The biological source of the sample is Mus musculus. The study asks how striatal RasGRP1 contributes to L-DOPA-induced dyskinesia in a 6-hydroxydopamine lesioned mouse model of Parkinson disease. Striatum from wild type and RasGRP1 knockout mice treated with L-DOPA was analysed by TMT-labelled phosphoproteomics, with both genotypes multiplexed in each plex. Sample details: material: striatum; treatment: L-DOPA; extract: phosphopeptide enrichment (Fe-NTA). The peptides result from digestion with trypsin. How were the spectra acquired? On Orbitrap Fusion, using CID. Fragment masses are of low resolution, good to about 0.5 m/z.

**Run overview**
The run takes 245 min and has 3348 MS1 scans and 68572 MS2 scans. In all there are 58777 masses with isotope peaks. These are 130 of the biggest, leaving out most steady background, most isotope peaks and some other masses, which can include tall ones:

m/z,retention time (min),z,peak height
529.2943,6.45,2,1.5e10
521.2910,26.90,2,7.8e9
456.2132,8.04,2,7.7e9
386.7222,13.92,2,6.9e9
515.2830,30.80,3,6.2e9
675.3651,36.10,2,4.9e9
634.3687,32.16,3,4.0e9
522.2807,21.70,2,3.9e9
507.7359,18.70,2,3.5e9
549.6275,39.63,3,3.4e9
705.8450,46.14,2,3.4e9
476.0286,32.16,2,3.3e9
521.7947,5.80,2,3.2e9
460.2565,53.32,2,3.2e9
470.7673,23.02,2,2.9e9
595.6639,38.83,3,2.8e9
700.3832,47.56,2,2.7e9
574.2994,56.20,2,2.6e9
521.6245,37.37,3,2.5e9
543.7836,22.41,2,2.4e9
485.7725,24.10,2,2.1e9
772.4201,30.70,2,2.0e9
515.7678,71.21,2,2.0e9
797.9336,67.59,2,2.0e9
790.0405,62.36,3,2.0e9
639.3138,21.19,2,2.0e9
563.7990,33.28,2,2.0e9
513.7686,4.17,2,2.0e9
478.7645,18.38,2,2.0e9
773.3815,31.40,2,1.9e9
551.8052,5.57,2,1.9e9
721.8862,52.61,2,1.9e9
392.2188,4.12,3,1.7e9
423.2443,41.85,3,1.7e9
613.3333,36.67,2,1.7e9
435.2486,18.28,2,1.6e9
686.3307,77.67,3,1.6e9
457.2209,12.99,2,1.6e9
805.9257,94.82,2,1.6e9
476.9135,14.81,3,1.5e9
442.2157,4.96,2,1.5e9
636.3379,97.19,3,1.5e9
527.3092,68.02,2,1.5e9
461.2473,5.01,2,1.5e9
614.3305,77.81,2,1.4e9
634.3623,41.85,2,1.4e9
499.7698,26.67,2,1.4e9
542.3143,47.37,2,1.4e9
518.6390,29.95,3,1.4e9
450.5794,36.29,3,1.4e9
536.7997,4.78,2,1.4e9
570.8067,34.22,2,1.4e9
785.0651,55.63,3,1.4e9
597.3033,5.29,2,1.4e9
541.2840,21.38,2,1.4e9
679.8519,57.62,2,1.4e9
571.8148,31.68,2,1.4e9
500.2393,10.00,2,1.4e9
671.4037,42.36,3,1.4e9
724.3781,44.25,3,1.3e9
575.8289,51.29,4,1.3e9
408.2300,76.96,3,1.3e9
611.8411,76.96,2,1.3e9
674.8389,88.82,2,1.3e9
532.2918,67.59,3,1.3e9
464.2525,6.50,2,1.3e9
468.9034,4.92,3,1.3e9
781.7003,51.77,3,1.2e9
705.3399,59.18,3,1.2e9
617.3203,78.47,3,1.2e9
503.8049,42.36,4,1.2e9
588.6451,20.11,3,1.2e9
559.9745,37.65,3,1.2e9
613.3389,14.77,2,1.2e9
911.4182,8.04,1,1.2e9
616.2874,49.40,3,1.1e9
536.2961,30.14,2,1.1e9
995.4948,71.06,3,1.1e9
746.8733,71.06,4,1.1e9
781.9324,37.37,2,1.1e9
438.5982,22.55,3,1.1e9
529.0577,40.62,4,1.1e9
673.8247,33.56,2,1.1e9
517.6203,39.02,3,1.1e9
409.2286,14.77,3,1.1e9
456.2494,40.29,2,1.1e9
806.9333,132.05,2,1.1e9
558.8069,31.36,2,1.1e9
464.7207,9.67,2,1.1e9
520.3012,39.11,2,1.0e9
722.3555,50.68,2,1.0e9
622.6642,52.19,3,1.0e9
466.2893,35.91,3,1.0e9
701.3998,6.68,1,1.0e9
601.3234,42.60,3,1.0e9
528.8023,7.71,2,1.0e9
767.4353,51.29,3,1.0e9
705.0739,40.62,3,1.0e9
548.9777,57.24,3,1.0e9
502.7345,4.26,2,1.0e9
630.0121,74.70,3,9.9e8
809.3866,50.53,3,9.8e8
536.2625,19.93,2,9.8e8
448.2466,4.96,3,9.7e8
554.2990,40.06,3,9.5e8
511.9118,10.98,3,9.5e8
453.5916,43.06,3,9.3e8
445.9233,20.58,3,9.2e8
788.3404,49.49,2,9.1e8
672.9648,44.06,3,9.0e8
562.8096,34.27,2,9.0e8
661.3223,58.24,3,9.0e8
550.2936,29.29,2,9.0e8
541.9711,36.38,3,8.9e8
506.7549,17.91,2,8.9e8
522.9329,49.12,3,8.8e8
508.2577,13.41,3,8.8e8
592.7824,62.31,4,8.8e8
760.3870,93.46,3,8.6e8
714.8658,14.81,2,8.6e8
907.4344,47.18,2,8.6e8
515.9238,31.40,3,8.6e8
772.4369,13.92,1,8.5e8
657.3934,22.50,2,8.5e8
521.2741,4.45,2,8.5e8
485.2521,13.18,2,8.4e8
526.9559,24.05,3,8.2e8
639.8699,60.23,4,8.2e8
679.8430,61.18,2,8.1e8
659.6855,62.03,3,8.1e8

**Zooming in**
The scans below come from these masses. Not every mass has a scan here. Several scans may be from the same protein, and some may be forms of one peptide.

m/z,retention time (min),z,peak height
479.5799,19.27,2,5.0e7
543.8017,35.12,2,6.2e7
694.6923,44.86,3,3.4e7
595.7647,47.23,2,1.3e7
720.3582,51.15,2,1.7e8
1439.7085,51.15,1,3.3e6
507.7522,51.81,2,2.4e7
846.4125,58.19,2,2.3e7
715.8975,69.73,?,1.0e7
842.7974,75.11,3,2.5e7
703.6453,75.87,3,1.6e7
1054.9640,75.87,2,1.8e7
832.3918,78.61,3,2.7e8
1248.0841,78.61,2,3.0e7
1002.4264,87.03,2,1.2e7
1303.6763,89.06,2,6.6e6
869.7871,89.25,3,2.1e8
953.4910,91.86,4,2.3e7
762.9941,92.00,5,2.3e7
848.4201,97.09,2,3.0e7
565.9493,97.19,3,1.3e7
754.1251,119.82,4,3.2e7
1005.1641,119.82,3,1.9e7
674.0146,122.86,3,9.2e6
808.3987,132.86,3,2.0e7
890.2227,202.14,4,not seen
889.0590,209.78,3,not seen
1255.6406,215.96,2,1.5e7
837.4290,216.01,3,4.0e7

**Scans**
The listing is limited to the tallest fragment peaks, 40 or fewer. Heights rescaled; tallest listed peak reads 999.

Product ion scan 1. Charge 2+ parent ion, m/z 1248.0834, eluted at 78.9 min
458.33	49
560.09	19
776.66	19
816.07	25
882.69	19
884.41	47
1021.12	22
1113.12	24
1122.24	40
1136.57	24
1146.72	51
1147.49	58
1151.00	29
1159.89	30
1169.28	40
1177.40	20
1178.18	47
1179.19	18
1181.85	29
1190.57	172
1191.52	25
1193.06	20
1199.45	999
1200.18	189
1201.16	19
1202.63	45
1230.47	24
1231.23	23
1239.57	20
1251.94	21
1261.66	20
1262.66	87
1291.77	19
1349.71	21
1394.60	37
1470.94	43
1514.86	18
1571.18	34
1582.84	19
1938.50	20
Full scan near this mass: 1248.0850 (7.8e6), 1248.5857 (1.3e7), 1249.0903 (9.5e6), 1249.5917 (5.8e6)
Best match: (tmt)-EAGLSQS(ph)HDDLSNTTATPSVR
Probability correct: 60%
Other possibilities: (tmt)-EAGLS(ph)QSHDDLSNTTATPSVR (25%)
Positional isomers that this scan does not fully resolve.
Marked peaks (top candidate): 458.33 [y4+] | 884.41 [b7-H3PO4+] | 1136.57 [b9-H3PO4+] | 1146.72 [y11+] | 1199.45 [precursor-H3PO4++] | 1261.66 [y12+] | 1349.71 [b10+] | 1582.84 [y15-H3PO4+]

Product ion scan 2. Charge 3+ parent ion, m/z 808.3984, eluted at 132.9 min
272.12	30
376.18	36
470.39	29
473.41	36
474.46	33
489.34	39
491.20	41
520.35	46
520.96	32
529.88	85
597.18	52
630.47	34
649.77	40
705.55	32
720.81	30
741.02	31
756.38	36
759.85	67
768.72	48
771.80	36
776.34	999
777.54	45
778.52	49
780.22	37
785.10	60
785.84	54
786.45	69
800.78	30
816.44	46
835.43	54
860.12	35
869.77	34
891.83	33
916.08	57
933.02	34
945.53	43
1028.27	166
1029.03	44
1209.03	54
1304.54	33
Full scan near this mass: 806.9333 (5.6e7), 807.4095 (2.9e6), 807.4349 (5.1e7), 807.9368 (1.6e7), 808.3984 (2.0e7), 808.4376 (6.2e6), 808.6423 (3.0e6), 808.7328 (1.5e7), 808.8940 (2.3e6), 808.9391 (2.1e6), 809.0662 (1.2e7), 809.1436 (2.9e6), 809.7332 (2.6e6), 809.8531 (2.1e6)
Best match: (tmt)-SLSPAATVTAELHYEQGS(ph)PR
Probability correct: 50%
Other possibilities: n/a
Marked peaks: 272.12 [y2+] | 489.34 [a3+] | 756.38 [b6+]

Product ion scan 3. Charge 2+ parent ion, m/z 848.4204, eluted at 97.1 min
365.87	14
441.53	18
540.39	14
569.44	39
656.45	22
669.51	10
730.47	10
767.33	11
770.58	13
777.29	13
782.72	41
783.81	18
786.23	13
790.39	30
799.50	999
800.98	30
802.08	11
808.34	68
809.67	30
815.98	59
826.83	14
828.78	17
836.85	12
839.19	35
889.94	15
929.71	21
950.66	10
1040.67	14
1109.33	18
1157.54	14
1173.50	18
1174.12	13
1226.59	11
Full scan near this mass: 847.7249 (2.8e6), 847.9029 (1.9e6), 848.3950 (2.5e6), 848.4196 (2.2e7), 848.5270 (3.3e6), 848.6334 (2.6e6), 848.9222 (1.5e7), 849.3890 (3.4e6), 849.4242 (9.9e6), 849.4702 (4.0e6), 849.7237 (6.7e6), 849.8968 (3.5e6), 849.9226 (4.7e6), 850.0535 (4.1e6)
Best match: (tmt)-AAS(ph)VEC(cam)ISPVTPR
Probability correct: 98%
Other possibilities: n/a
Marked peaks: 540.39 [b4-H3PO4+] | 569.44 [y5+] | 656.45 [y6+] | 669.51 [b5-H3PO4+] | 799.50 [precursor-H3PO4++] | 929.71 [y8+]

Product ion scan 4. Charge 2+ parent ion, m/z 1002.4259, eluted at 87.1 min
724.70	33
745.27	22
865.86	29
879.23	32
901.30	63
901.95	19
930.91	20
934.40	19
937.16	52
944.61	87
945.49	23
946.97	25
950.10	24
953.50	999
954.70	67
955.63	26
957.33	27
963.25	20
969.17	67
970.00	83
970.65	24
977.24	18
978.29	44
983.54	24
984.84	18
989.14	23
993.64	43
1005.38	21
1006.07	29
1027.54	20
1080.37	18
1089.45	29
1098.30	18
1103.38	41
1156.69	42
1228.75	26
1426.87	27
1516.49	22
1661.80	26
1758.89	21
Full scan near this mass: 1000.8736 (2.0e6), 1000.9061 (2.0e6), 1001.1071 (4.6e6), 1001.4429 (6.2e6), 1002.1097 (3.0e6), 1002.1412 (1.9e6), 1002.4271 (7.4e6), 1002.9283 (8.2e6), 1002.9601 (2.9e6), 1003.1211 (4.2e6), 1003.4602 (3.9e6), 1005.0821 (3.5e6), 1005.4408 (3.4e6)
Best match: (tmt)-VIENTDGS(ph)EEEMDAR
Probability correct: 90%
Other possibilities: n/a
Marked peaks: 879.23 [y7+] | 901.30 [b6+] | 953.50 [precursor-H3PO4++] | 1005.38 [y9-H3PO4+] | 1027.54 [b8-H3PO4+] | 1103.38 [y9+] | 1156.69 [b9-H3PO4+]

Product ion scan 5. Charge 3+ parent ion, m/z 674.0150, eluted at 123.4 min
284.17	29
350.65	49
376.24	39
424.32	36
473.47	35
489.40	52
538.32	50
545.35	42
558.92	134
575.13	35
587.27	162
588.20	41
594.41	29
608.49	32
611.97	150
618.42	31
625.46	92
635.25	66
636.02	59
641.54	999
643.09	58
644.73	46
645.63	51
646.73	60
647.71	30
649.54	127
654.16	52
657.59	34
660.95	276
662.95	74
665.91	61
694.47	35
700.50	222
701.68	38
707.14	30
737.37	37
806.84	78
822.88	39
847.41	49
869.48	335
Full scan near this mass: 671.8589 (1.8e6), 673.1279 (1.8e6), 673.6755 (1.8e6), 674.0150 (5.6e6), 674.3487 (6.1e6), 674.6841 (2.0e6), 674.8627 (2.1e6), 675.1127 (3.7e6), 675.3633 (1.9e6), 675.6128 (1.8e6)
Best match: (tmt)-EHQIS(ph)PGDFPNLK(tmt)
Probability correct: 99%
Other possibilities: n/a
Marked peaks: 376.24 [y1+] | 489.40 [y2+] | 538.32 [b8-H3PO4++] | 558.92 [y8++] | 587.27 [b8++] | 611.97 [b9-H3PO4++] | 641.54 [precursor-H3PO4+++] | 660.95 [b9++] | 700.50 [y4+] | 701.68 [y4+ isotope] | 737.37 [b4+] | 847.41 [y5+]

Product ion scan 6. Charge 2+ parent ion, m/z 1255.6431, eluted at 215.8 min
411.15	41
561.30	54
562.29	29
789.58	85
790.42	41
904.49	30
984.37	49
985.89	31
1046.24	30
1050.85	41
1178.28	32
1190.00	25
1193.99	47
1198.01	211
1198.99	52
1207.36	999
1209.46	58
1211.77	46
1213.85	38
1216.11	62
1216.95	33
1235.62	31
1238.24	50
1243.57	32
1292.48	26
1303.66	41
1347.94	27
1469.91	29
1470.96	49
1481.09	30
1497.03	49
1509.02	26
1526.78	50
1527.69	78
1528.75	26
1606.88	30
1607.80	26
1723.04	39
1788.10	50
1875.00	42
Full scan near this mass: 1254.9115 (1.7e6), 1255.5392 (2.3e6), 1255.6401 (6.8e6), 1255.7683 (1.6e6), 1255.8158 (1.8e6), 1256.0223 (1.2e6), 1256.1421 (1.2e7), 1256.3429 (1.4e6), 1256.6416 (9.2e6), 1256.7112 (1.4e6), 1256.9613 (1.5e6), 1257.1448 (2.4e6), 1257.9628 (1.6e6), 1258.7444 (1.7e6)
Best match: (tmt)-T(ph)PESFLGPNAALVDLDSLVSR
Probability correct: 70%
Other possibilities: (tmt)-TPES(ph)FLGPNAALVDLDSLVSR (10%)
Positional isomers that this scan does not fully resolve.
Marked peaks (top candidate): 411.15 [b1+] | 561.30 [y5+] | 789.58 [y7+] | 790.42 [y7+ isotope] | 904.49 [y8+] | 984.37 [b6+] | 1235.62 [b9-NH3+] | 1469.91 [y14+] | 1526.78 [y15+] | 1606.88 [b13+] | 1607.80 [b13+ isotope]

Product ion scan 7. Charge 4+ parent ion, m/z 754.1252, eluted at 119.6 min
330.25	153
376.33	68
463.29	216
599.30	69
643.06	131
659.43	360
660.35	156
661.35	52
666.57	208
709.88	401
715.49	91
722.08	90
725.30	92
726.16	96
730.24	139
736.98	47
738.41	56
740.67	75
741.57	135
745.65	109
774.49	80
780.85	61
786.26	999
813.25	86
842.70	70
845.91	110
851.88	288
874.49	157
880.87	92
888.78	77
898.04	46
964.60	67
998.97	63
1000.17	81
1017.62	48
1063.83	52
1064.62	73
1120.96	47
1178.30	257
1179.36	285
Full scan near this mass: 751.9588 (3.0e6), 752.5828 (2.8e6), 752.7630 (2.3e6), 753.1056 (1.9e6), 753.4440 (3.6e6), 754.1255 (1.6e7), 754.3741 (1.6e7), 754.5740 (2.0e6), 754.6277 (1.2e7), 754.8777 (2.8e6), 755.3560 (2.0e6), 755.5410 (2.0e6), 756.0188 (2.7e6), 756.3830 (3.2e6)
Best match: (tmt)-K(tmt)AVS(ph)MHEVNMEMAENDPVSK(tmt)
Probability correct: 99%
Other possibilities: n/a
Marked peaks: 376.33 [y1+] | 463.29 [y2+] | 659.43 [y4+] | 660.35 [y4+ isotope] | 666.57 [b13+++ or y10-NH3++] | 774.49 [y5+] | 786.26 [y18+++] | 898.04 [b11++] | 998.97 [b13++] | 1017.62 [y7+] | 1063.83 [b14++]

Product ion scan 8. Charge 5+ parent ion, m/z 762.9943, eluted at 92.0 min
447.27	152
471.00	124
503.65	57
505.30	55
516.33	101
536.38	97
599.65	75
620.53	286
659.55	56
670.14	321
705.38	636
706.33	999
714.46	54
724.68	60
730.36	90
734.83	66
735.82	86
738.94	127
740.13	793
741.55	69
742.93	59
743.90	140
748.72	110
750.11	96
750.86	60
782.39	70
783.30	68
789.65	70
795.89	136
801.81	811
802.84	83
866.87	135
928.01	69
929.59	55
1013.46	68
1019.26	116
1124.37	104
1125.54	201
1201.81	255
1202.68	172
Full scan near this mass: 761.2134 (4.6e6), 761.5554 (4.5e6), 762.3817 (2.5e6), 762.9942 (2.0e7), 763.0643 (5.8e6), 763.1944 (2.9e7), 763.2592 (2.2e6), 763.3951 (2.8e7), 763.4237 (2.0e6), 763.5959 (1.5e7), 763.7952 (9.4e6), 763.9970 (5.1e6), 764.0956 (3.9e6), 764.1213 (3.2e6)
Best match: (tmt)-K(tmt)AEAAAAPAVAPGPAQPGHVS(ph)PTPATTS(ph)PGEK(tmt)
Probability correct: 35%
Other possibilities: (tmt)-K(tmt)AEAAAAPAVAPGPAQPGHVSPT(ph)PATTS(ph)PGEK(tmt) (25%); (tmt)-K(tmt)AEAAAAPAVAPGPAQPGHVS(ph)PT(ph)PATTSPGEK(tmt) (5%); (tmt)-K(tmt)AEAAAAPAVAPGPAQPGHVSPTPATT(ph)S(ph)PGEK(tmt) (5%)
Positional isomers that this scan does not fully resolve.
Marked peaks (top candidate): 505.30 [y2+] | 536.38 [b7++] | 620.53 [b9++] | 659.55 [y4+] | 670.14 [b10++] | 705.38 [b11++] | 750.11 [y19+++] | 801.81 [y21+++] | 929.59 [b5+] | 1124.37 [y19++] | 1125.54 [b20++] | 1201.81 [y21++]

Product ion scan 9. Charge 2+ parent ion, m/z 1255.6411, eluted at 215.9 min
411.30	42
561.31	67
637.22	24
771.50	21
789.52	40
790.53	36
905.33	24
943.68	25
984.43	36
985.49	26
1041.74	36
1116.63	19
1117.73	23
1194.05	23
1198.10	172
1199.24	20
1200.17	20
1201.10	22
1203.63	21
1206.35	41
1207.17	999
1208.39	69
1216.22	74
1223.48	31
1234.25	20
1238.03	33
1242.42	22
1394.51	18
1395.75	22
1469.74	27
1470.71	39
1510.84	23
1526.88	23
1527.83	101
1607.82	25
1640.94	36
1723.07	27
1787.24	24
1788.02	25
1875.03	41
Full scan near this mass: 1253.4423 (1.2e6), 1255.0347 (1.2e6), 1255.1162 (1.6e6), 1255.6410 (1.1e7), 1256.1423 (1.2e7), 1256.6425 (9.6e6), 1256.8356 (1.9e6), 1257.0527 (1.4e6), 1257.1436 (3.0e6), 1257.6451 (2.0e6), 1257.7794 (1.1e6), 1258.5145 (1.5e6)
Best match: (tmt)-T(ph)PESFLGPNAALVDLDSLVSR
Probability correct: 80%
Other possibilities: (tmt)-TPES(ph)FLGPNAALVDLDSLVSR (5%)
Positional isomers that this scan does not fully resolve.
Marked peaks (top candidate): 411.30 [b1+] | 561.31 [y5+] | 637.22 [b3+] | 771.50 [y7-H2O+] | 789.52 [y7+] | 943.68 [b7-H3PO4+] | 984.43 [b6+] | 1116.63 [y10+] | 1394.51 [b11+] | 1469.74 [y14+] | 1526.88 [y15+]

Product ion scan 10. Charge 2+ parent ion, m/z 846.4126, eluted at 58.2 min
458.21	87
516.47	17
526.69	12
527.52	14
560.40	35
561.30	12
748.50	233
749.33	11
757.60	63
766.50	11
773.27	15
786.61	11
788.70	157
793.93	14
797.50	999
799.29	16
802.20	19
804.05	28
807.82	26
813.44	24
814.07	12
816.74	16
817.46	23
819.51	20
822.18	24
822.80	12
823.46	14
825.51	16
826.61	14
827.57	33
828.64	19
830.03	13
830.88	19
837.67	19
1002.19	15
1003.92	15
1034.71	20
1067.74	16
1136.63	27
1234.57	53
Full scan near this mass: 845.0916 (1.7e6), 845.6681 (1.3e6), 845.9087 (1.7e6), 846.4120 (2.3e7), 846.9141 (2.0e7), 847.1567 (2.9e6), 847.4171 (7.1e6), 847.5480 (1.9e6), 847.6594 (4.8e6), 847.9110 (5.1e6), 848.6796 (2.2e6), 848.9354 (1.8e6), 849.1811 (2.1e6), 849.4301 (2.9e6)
Best match: (tmt)-LDS(ph)PSRS(ph)PSK(tmt)
Probability correct: 60%
Other possibilities: (tmt)-LDS(ph)PS(ph)RSPSK(tmt) (25%)
Positional isomers that this scan does not fully resolve.
Marked peaks (top candidate): 458.21 [b2+] | 560.40 [y3+] | 561.30 [y3+ isotope] | 797.50 [precursor-H3PO4++] | 1034.71 [b7-H3PO4+] | 1136.63 [y8-H3PO4+] | 1234.57 [y8+]

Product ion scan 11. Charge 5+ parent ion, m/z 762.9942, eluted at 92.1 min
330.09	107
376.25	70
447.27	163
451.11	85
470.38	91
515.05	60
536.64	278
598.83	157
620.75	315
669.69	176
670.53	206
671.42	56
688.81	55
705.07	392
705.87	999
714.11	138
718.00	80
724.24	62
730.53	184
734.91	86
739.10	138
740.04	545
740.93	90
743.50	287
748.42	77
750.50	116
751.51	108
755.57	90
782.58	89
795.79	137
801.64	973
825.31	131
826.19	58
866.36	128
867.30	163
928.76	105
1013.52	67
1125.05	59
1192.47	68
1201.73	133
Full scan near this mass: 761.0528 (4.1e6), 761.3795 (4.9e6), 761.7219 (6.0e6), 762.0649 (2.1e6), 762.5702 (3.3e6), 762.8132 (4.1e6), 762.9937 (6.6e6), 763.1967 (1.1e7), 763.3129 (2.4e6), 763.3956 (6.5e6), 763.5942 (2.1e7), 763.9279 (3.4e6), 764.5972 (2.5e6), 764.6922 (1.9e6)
Best match: (tmt)-K(tmt)AEAAAAPAVAPGPAQPGHVS(ph)PTPATTS(ph)PGEK(tmt)
Probability correct: 50%
Other possibilities: (tmt)-K(tmt)AEAAAAPAVAPGPAQPGHVSPT(ph)PATTS(ph)PGEK(tmt) (25%)
Positional isomers that this scan does not fully resolve.
Marked peaks (top candidate): 330.09 [b2++ or y4++] | 376.25 [y1+] | 515.05 [y7++] | 536.64 [b7++] | 598.83 [y9++] | 620.75 [b9++] | 705.87 [b11++] | 743.50 [precursor-H3PO4^5] | 782.58 [b13++] | 801.64 [y21+++] | 825.31 [y22+++] | 1192.47 [y21-H2O++] | 1201.73 [y21++]

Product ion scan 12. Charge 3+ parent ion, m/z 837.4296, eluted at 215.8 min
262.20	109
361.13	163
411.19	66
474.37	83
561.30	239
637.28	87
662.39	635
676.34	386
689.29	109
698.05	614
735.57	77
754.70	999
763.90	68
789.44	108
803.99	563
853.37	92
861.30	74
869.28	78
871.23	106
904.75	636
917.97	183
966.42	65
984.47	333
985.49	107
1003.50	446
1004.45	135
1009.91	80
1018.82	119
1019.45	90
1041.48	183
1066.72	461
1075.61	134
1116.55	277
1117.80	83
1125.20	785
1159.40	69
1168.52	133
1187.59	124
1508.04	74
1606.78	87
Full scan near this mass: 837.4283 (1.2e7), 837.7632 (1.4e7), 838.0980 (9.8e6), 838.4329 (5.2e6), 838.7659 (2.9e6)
Best match: (tmt)-T(ph)PESFLGPNAALVDLDSLVSR
Probability correct: 95%
Other possibilities: n/a
Marked peaks: 262.20 [y2+] | 361.13 [y3+] | 411.19 [b1+] | 474.37 [y4+] | 561.30 [y5+] | 637.28 [b3+] | 662.39 [b10++] | 676.34 [y6+] | 689.29 [b11-H2O++ or b11-NH3++] | 698.05 [b11++] | 735.57 [y14++] | 754.70 [b12++] | 763.90 [y15++] | 789.44 [y7+] | 803.99 [b13++] | 853.37 [b5-H2O+] | 861.30 [b14++] | 869.28 [b15-H3PO4++] | 871.23 [b5+] | 917.97 [b15++] | 984.47 [b6+] | 1003.50 [y9+] | 1004.45 [y9+ isotope] | 1009.91 [b17-H2O++] | 1018.82 [b17++] | 1041.48 [b7+] | 1066.72 [b18-H2O++] | 1075.61 [b18++] | 1116.55 [y10+] | 1125.20 [b19++] | 1159.40 [b20-H2O++] | 1168.52 [b20++] | 1187.59 [y11+] | 1606.78 [b13+]

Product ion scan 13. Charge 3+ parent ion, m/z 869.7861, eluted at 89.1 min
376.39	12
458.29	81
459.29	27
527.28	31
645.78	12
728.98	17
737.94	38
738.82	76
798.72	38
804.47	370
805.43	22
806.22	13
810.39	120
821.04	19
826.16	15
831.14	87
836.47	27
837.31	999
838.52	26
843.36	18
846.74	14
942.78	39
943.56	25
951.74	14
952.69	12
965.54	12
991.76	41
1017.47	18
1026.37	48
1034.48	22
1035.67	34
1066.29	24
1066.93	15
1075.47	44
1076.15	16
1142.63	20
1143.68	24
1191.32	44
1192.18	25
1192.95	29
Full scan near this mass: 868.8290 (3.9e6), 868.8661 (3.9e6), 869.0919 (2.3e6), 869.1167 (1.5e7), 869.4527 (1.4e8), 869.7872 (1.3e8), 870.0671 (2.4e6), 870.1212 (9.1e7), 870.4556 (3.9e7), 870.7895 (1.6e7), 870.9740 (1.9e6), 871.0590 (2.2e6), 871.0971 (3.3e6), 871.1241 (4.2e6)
Best match: (tmt)-LDS(ph)PSRS(ph)PSK(tmt)VEVTEK(tmt) isolated at M+1
Probability correct: 80%
Other possibilities: (tmt)-LDS(ph)PS(ph)RSPSK(tmt)VEVTEK(tmt) isolated at M+1 (5%)
Positional isomers that this scan does not fully resolve.
Marked peaks (top candidate): 458.29 [b2+] | 459.29 [b2+ isotope] | 527.28 [b3-H3PO4+] | 737.94 [y9++] | 991.76 [y13++] | 1026.37 [y14-H3PO4++] | 1034.48 [b7-H3PO4+]

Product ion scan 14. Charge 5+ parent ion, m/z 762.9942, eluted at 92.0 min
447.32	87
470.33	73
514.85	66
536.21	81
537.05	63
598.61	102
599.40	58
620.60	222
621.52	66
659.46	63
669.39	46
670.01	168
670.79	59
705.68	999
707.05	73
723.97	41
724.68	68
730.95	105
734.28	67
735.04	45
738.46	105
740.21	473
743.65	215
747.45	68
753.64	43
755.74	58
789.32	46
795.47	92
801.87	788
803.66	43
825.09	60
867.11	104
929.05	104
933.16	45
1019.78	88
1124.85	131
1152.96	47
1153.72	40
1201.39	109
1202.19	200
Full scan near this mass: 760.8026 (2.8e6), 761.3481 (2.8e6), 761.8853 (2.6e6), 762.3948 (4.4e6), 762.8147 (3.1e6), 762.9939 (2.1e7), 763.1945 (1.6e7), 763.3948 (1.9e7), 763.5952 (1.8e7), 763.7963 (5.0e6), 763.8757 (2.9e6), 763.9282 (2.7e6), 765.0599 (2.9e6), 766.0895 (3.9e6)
Best match: (tmt)-K(tmt)AEAAAAPAVAPGPAQPGHVS(ph)PTPATTS(ph)PGEK(tmt)
Probability correct: 40%
Other possibilities: (tmt)-K(tmt)AEAAAAPAVAPGPAQPGHVSPT(ph)PATTS(ph)PGEK(tmt) (20%); (tmt)-K(tmt)AEAAAAPAVAPGPAQPGHVS(ph)PT(ph)PATTSPGEK(tmt) (5%); (tmt)-K(tmt)AEAAAAPAVAPGPAQPGHVS(ph)PTPATT(ph)SPGEK(tmt) (5%)
Positional isomers that this scan does not fully resolve.
Marked peaks (top candidate): 514.85 [y7++] | 536.21 [b7++] | 620.60 [b9++] | 659.46 [y4+] | 670.01 [b10++] | 705.68 [b11++] | 743.65 [precursor-H3PO4^5] | 1124.85 [y19++] | 1201.39 [y21++]

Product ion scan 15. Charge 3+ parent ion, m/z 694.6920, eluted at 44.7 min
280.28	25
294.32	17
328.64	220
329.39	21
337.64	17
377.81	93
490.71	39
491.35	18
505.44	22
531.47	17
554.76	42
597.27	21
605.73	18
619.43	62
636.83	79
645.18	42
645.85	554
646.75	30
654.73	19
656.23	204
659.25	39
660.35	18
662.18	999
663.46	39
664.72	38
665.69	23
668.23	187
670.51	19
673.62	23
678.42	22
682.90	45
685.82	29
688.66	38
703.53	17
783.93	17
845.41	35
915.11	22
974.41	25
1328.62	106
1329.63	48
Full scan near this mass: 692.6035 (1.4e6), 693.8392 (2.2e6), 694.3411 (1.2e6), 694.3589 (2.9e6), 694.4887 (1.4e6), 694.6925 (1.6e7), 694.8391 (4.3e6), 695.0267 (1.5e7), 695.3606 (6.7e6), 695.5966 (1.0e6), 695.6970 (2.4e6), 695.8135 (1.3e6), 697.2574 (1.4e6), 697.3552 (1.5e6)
Best match: (tmt)-K(tmt)S(ph)PEQESVSTAPQR
Probability correct: 90%
Other possibilities: n/a
Marked peaks: 328.64 [b2-H3PO4++] | 377.81 [b2++] | 490.71 [b4++] | 554.76 [b5++] | 619.43 [b6++] | 659.25 [y6+] | 660.35 [y6+ isotope] | 662.18 [precursor-H3PO4+++] | 663.46 [b8-H3PO4++] | 664.72 [y12++] | 688.66 [precursor-H2O+++] | 845.41 [y8+] | 974.41 [y9+] | 1328.62 [y12+] | 1329.63 [y12+ isotope]

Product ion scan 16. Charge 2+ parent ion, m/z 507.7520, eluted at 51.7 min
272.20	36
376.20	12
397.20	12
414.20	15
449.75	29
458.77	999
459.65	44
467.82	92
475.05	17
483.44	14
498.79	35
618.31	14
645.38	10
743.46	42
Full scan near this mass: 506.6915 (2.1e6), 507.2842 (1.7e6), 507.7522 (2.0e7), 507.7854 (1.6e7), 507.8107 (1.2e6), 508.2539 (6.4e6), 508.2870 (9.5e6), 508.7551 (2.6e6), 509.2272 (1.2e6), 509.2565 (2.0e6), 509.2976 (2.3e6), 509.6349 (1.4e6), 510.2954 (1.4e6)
Best match: (tmt)-FGS(ph)AAPR
Probability correct: 75%
Other possibilities: n/a
Marked peaks: 272.20 [y2+] | 458.77 [precursor-H3PO4++] | 483.44 [y5-H3PO4+] | 498.79 [precursor-H2O++] | 645.38 [b5-H3PO4+] | 743.46 [b5+]

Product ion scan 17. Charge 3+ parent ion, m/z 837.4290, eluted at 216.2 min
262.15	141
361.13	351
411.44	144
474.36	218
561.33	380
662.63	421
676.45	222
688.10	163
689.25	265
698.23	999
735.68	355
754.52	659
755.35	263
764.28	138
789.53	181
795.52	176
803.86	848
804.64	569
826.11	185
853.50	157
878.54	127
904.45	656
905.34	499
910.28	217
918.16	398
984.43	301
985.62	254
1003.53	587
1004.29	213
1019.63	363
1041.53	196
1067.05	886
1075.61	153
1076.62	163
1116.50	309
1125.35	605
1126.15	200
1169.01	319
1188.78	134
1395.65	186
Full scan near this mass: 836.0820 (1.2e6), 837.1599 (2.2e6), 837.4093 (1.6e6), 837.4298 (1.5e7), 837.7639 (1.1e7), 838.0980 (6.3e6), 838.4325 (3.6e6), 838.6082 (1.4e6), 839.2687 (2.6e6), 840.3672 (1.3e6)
Same precursor as scan 12 and at about the same time. Shared peaks include that scan's y3+, y4+, y5+, y6+, y7+, y9+, y14++ and y15++.
Best match: (tmt)-T(ph)PESFLGPNAALVDLDSLVSR
Probability correct: 80%
Other possibilities: (tmt)-TPES(ph)FLGPNAALVDLDSLVSR (15%)
Positional isomers that this scan does not fully resolve.
Marked peaks (top candidate): 262.15 [y2+] | 361.13 [y3+] | 474.36 [y4+] | 561.33 [y5+] | 662.63 [b10++] | 676.45 [y6+] | 698.23 [b11++] | 735.68 [y14++] | 754.52 [b12++] | 764.28 [y15++] | 789.53 [y7+] | 803.86 [b13++] | 904.45 [y8+] | 918.16 [b15++] | 984.43 [b6+] | 1003.53 [y9+] | 1041.53 [b7+ or y20-H2O++] | 1075.61 [b18++] | 1116.50 [y10+ or b19-H2O++] | 1125.35 [b19++] | 1169.01 [b20++]

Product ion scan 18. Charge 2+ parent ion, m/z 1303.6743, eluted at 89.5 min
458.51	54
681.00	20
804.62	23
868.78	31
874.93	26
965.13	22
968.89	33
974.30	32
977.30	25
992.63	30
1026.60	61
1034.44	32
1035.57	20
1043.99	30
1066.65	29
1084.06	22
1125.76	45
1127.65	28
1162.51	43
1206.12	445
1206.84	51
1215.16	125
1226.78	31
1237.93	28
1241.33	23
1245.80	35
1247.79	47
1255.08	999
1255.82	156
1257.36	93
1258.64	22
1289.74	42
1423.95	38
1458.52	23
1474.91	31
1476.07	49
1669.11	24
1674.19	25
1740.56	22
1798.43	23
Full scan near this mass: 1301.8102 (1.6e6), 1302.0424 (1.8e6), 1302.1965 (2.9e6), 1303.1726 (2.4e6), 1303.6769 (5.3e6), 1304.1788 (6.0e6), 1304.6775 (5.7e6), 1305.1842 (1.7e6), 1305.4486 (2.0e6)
Best match: (tmt)-LDS(ph)PSRS(ph)PSK(tmt)VEVTEK(tmt)
Probability correct: 60%
Other possibilities: (tmt)-LDSPS(ph)RS(ph)PSK(tmt)VEVTEK(tmt) (15%); (tmt)-LDS(ph)PS(ph)RSPSK(tmt)VEVTEK(tmt) (5%)
Positional isomers that this scan does not fully resolve.
Marked peaks (top candidate): 458.51 [b2+] | 1034.44 [b7-H3PO4+] | 1035.57 [b7-H3PO4+ isotope] | 1255.08 [precursor-H3PO4++] | 1474.91 [y9+]

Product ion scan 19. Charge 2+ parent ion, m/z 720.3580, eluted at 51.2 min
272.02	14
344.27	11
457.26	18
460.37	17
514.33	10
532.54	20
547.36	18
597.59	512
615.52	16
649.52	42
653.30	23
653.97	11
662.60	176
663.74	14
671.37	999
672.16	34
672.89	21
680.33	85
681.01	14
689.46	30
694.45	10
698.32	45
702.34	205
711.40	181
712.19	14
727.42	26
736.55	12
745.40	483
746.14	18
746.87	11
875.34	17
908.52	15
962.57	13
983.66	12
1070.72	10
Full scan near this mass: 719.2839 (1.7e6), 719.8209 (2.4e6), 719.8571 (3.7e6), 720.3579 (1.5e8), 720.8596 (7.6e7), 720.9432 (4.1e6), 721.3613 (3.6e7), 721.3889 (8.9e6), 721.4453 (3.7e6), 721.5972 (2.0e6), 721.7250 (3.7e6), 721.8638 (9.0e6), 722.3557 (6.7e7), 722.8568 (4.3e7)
Best match: (tmt)-NLGT(ph)PTSSTPR
Probability correct: 95%
Other possibilities: n/a
Marked peaks: 597.59 [b4-H3PO4+] | 671.37 [precursor-H3PO4++] | 694.45 [b5-H3PO4+] | 711.40 [precursor-H2O++] | 727.42 [y7-H2O+] | 745.40 [y7+] | 1070.72 [b9-H3PO4+]

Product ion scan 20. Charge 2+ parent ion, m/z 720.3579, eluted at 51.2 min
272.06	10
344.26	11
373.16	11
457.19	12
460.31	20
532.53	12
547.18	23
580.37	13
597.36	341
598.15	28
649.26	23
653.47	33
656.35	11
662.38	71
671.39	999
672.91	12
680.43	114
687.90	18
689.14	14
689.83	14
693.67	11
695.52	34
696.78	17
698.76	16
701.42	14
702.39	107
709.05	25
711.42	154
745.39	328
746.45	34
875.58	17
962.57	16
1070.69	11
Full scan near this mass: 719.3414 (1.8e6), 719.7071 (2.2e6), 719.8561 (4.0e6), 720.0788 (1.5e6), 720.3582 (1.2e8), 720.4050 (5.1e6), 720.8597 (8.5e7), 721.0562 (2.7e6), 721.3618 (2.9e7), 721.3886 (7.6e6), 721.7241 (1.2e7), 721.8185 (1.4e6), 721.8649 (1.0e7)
Best match: (tmt)-NLGT(ph)PTSSTPR
Probability correct: 99%
Other possibilities: n/a
Marked peaks: 547.18 [y5+] | 597.36 [b4-H3PO4+] | 671.39 [precursor-H3PO4++] | 695.52 [b4+] | 711.42 [precursor-H2O++] | 745.39 [y7+] | 746.45 [y7+ isotope] | 1070.69 [b9-H3PO4+]

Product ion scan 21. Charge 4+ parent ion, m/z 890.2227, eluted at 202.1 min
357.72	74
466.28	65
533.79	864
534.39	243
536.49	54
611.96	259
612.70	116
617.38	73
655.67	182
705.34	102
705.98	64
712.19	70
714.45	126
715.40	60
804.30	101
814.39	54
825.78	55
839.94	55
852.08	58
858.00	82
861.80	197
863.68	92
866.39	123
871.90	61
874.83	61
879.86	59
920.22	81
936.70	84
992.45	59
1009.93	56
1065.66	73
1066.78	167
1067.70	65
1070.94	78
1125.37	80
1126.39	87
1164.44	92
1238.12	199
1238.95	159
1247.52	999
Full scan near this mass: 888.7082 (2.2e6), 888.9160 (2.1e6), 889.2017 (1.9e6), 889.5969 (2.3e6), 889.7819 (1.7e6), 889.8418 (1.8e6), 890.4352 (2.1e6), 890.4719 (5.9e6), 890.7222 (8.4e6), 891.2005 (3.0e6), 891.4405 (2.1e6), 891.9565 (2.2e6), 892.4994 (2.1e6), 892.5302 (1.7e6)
Best match: (tmt)-T(ph)PESFLGPNAALVDLDSLVSRPGPTPPGSK(tmt)
Probability correct: 45%
Other possibilities: (tmt)-TPES(ph)FLGPNAALVDLDSLVSRPGPTPPGSK(tmt) (20%); (tmt)-TPESFLGPNAALVDLDS(ph)LVSRPGPTPPGSK(tmt) (20%)
Positional isomers that this scan does not fully resolve.
Marked peaks (top candidate): 357.72 [y5++] | 533.79 [y9++] | 611.96 [y10++] | 617.38 [y4+] | 655.67 [y11++] | 705.34 [y12++ or b12-H3PO4++] | 714.45 [y5+] | 715.40 [y5+ isotope] | 839.94 [y23+++] | 1009.93 [b17-H2O++] | 1066.78 [y9+ or b18-H2O++] | 1125.37 [b19++] | 1238.12 [b21-NH3++ or b21-H2O++]

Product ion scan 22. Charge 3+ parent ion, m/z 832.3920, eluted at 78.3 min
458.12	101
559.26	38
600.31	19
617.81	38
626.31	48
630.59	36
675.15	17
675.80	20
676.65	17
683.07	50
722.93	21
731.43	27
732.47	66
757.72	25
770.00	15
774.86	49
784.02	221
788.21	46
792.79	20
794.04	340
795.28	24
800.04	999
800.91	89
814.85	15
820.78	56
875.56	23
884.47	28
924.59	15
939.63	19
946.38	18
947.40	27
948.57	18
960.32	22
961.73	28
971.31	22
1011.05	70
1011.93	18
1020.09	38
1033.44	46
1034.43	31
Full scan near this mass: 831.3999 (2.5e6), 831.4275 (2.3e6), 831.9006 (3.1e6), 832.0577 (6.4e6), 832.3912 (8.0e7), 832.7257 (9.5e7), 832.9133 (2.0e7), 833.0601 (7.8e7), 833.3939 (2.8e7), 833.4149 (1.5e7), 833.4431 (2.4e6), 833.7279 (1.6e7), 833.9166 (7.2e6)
Best match: (tmt)-EAGLS(ph)QSHDDLSNTTATPSVR
Probability correct: 80%
Other possibilities: (tmt)-EAGLSQS(ph)HDDLSNTTATPSVR (20%)
Positional isomers that this scan does not fully resolve.
Marked peaks (top candidate): 458.12 [y4+] | 559.26 [y5+] | 617.81 [b9++] | 626.31 [b10-H3PO4++] | 683.07 [b11-H3PO4++] | 731.43 [y7+] | 800.04 [precursor-H3PO4+++]

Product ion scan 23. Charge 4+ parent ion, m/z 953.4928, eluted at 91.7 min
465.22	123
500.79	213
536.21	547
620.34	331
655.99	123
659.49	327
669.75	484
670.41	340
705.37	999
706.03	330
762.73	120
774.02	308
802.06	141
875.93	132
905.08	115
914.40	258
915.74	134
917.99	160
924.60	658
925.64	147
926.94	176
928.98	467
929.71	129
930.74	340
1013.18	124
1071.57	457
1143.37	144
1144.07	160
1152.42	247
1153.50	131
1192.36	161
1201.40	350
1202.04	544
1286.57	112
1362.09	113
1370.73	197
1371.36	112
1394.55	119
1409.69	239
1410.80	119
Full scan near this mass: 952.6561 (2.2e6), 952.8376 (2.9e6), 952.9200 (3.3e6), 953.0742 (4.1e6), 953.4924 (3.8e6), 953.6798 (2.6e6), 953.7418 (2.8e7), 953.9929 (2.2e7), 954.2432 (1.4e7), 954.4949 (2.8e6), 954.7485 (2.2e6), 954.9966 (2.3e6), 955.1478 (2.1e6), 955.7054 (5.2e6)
Best match: (tmt)-K(tmt)AEAAAAPAVAPGPAQPGHVS(ph)PTPATTS(ph)PGEK(tmt)
Probability correct: 50%
Other possibilities: (tmt)-K(tmt)AEAAAAPAVAPGPAQPGHVSPT(ph)PATTS(ph)PGEK(tmt) (10%); (tmt)-K(tmt)AEAAAAPAVAPGPAQPGHVS(ph)PT(ph)PATTSPGEK(tmt) (5%); (tmt)-K(tmt)AEAAAAPAVAPGPAQPGHVS(ph)PTPATT(ph)SPGEK(tmt) (5%)
Positional isomers that this scan does not fully resolve.
Marked peaks (top candidate): 465.22 [b5++] | 500.79 [b6++] | 536.21 [b7++] | 620.34 [b9++] | 659.49 [y4+] | 669.75 [b10++] | 705.37 [b11++] | 774.02 [b21-H3PO4+++] | 905.08 [b24+++ or y26-H3PO4+++] | 914.40 [y25+++] | 928.98 [precursor-H3PO4++++] | 929.71 [b5+ or b26-H3PO4+++] | 930.74 [b16++] | 1071.57 [b7+] | 1144.07 [y20-H2O++] | 1202.04 [y21++] | 1286.57 [y23++] | 1370.73 [y25++] | 1394.55 [y11+] | 1409.69 [b11+] | 1410.80 [b11+ isotope]

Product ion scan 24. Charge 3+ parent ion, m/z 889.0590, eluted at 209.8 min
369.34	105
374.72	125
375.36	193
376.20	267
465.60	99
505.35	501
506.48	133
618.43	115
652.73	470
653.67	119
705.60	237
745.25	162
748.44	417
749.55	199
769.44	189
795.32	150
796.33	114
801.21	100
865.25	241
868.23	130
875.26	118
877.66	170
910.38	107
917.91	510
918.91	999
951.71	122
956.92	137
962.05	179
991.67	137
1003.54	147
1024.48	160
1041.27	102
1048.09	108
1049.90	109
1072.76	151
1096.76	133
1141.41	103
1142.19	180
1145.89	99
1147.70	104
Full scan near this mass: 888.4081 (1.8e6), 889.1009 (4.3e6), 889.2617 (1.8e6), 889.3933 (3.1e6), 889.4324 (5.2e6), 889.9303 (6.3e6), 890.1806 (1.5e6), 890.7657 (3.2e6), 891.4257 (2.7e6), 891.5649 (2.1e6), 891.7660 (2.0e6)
Best match: (ac)-ASGDDS(ph)PIFEDDESPLYSLEK(tmt)
Probability correct: 75%
Other possibilities: (ac)-AS(ph)GDDSPIFEDDESPLYSLEK(tmt) (15%)
Positional isomers that this scan does not fully resolve.
Marked peaks (top candidate): 376.20 [y1+] | 505.35 [y2+] | 506.48 [y2+ isotope] | 618.43 [y3+] | 705.60 [y10++ or y4+] | 745.25 [b14-H3PO4++] | 865.25 [b8+] | 868.23 [y5+] | 1024.48 [b18++] | 1096.76 [b20-H3PO4++] | 1141.41 [b10+] | 1145.89 [b20++]

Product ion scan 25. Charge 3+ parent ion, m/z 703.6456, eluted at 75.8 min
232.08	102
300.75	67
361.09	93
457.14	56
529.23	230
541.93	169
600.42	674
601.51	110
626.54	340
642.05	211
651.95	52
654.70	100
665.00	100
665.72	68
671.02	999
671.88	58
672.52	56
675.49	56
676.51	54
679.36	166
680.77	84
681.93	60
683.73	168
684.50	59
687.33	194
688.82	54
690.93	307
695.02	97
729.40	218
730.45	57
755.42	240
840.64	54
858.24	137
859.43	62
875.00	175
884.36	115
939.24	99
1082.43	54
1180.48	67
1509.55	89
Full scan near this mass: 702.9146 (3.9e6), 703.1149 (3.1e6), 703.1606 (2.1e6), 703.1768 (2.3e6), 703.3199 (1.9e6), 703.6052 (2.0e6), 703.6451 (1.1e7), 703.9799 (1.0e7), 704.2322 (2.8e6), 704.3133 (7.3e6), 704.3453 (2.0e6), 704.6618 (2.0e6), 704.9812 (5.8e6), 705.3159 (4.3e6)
Best match: (tmt)-VAEPEES(ph)EAEEPAAEGR
Probability correct: 99%
Other possibilities: n/a
Marked peaks: 232.08 [y2+] | 300.75 [y6++] | 361.09 [y3+] | 529.23 [b3+] | 541.93 [b8-H3PO4++] | 600.42 [y6+] | 601.51 [y6+ isotope] | 626.54 [b9++] | 642.05 [b10-H3PO4++] | 671.02 [precursor-H3PO4+++] | 690.93 [b10++] | 729.40 [y7+] | 730.45 [y7+ isotope] | 755.42 [b5+ or b11++] | 858.24 [y8+] | 859.43 [y8+ isotope] | 875.00 [b14++] | 884.36 [b6+] | 939.24 [b15++] | 1082.43 [b8-H3PO4+] | 1180.48 [b8+] | 1509.55 [b11+]

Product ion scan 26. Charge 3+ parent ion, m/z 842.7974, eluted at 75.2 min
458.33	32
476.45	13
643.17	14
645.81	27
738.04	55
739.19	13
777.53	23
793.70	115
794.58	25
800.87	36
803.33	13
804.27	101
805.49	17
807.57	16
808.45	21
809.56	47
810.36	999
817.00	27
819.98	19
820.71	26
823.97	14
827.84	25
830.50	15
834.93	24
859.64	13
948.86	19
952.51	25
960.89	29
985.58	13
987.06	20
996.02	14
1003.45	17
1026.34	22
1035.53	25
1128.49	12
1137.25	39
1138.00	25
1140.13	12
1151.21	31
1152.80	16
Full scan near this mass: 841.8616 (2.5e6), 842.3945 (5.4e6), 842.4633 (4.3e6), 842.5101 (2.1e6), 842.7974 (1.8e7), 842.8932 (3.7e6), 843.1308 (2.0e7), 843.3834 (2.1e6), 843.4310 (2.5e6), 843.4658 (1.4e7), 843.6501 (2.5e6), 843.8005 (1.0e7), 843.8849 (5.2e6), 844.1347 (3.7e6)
Best match: (tmt)-LDS(ph)PSRSPSK(tmt)VEVTEK(tmt)
Probability correct: 50%
Other possibilities: (tmt)-LDSPSRS(ph)PSK(tmt)VEVTEK(tmt) (25%); (tmt)-LDSPS(ph)RSPSK(tmt)VEVTEK(tmt) (15%)
Positional isomers that this scan does not fully resolve.
Marked peaks (top candidate): 458.33 [b2+] | 738.04 [y9++] | 809.56 [b5+] | 810.36 [precursor-H3PO4+++] | 1026.34 [y14-H2O++]

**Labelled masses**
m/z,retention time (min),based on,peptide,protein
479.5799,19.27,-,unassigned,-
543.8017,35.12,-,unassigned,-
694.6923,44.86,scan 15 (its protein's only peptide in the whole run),(tmt)-K(tmt)S(ph)PEQESVSTAPQR,Spart (rests on one peptide)
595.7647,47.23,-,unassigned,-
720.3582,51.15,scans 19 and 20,(tmt)-NLGT(ph)PTSSTPR,C2cd2l
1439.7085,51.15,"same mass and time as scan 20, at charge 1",(tmt)-NLGT(ph)PTSSTPR,C2cd2l
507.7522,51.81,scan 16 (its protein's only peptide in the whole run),(tmt)-FGS(ph)AAPR (uncertain),"Grm2, if the peptide is right (rests on one peptide)"
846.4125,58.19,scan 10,(tmt)-LDS(ph)PSRS(ph)PSK(tmt) (site uncertain),C2cd2l
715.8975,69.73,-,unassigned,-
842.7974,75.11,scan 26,(tmt)-LDS(ph)PSRSPSK(tmt)VEVTEK(tmt) (site uncertain),C2cd2l
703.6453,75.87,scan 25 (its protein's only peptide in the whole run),(tmt)-VAEPEES(ph)EAEEPAAEGR,Mxra7 (rests on one peptide)
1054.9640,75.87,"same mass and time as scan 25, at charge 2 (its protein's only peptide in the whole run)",(tmt)-VAEPEES(ph)EAEEPAAEGR,Mxra7 (rests on one peptide)
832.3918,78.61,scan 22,(tmt)-EAGLS(ph)QSHDDLSNTTATPSVR (site uncertain),C2cd2l
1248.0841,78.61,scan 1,(tmt)-EAGLSQS(ph)HDDLSNTTATPSVR (site uncertain),C2cd2l
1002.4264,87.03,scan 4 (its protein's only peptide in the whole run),(tmt)-VIENTDGS(ph)EEEMDAR,Myh11 (rests on one peptide)
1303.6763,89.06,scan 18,(tmt)-LDS(ph)PSRS(ph)PSK(tmt)VEVTEK(tmt) (site uncertain),C2cd2l
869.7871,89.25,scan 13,(tmt)-LDS(ph)PSRS(ph)PSK(tmt)VEVTEK(tmt) isolated at M+1 (site uncertain),C2cd2l
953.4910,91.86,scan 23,(tmt)-K(tmt)AEAAAAPAVAPGPAQPGHVS(ph)PTPATTS(ph)PGEK(tmt) (uncertain),"Numbl, if the peptide is right"
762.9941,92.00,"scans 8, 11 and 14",(tmt)-K(tmt)AEAAAAPAVAPGPAQPGHVS(ph)PTPATTS(ph)PGEK(tmt) (uncertain),"Numbl, if the peptide is right"
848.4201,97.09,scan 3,(tmt)-AAS(ph)VEC(cam)ISPVTPR,Shc3
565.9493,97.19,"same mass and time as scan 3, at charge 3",(tmt)-AAS(ph)VEC(cam)ISPVTPR,Shc3
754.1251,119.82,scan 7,(tmt)-K(tmt)AVS(ph)MHEVNMEMAENDPVSK(tmt),Sodium/calcium exchanger 1 (Q9ET74)
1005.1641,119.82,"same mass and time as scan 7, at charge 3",(tmt)-K(tmt)AVS(ph)MHEVNMEMAENDPVSK(tmt),Sodium/calcium exchanger 1 (Q9ET74)
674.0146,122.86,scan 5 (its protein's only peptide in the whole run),(tmt)-EHQIS(ph)PGDFPNLK(tmt),Ehd3 (rests on one peptide)
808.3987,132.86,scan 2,(tmt)-SLSPAATVTAELHYEQGS(ph)PR (only a guess),"C2cd2l, if the peptide is right"
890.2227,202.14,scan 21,(tmt)-T(ph)PESFLGPNAALVDLDSLVSRPGPTPPGSK(tmt) (site uncertain),Epn1
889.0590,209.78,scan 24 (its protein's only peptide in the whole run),(ac)-ASGDDS(ph)PIFEDDESPLYSLEK(tmt) (site uncertain),Faim (rests on one peptide)
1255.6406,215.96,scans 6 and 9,(tmt)-T(ph)PESFLGPNAALVDLDSLVSR (site uncertain),Epn1
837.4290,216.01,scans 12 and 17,(tmt)-T(ph)PESFLGPNAALVDLDSLVSR,Epn1

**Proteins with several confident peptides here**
- Scans 1, 10, 13, 18, 19, 20, 22 and 26: 4 peptides of Phospholipid transfer protein C2CD2L (C2cd2l, Q80X80). These scans cover residues 414-424, 462-477 and 656-676 of its 706 residues. Scan 2 may belong here too.
- Scans 9, 12, 17 and 21: 2 peptides of Epsin-1 (Epn1, Q80VP1). These scans cover residues 469-498 of its 575 residues. Scan 6 may belong here too.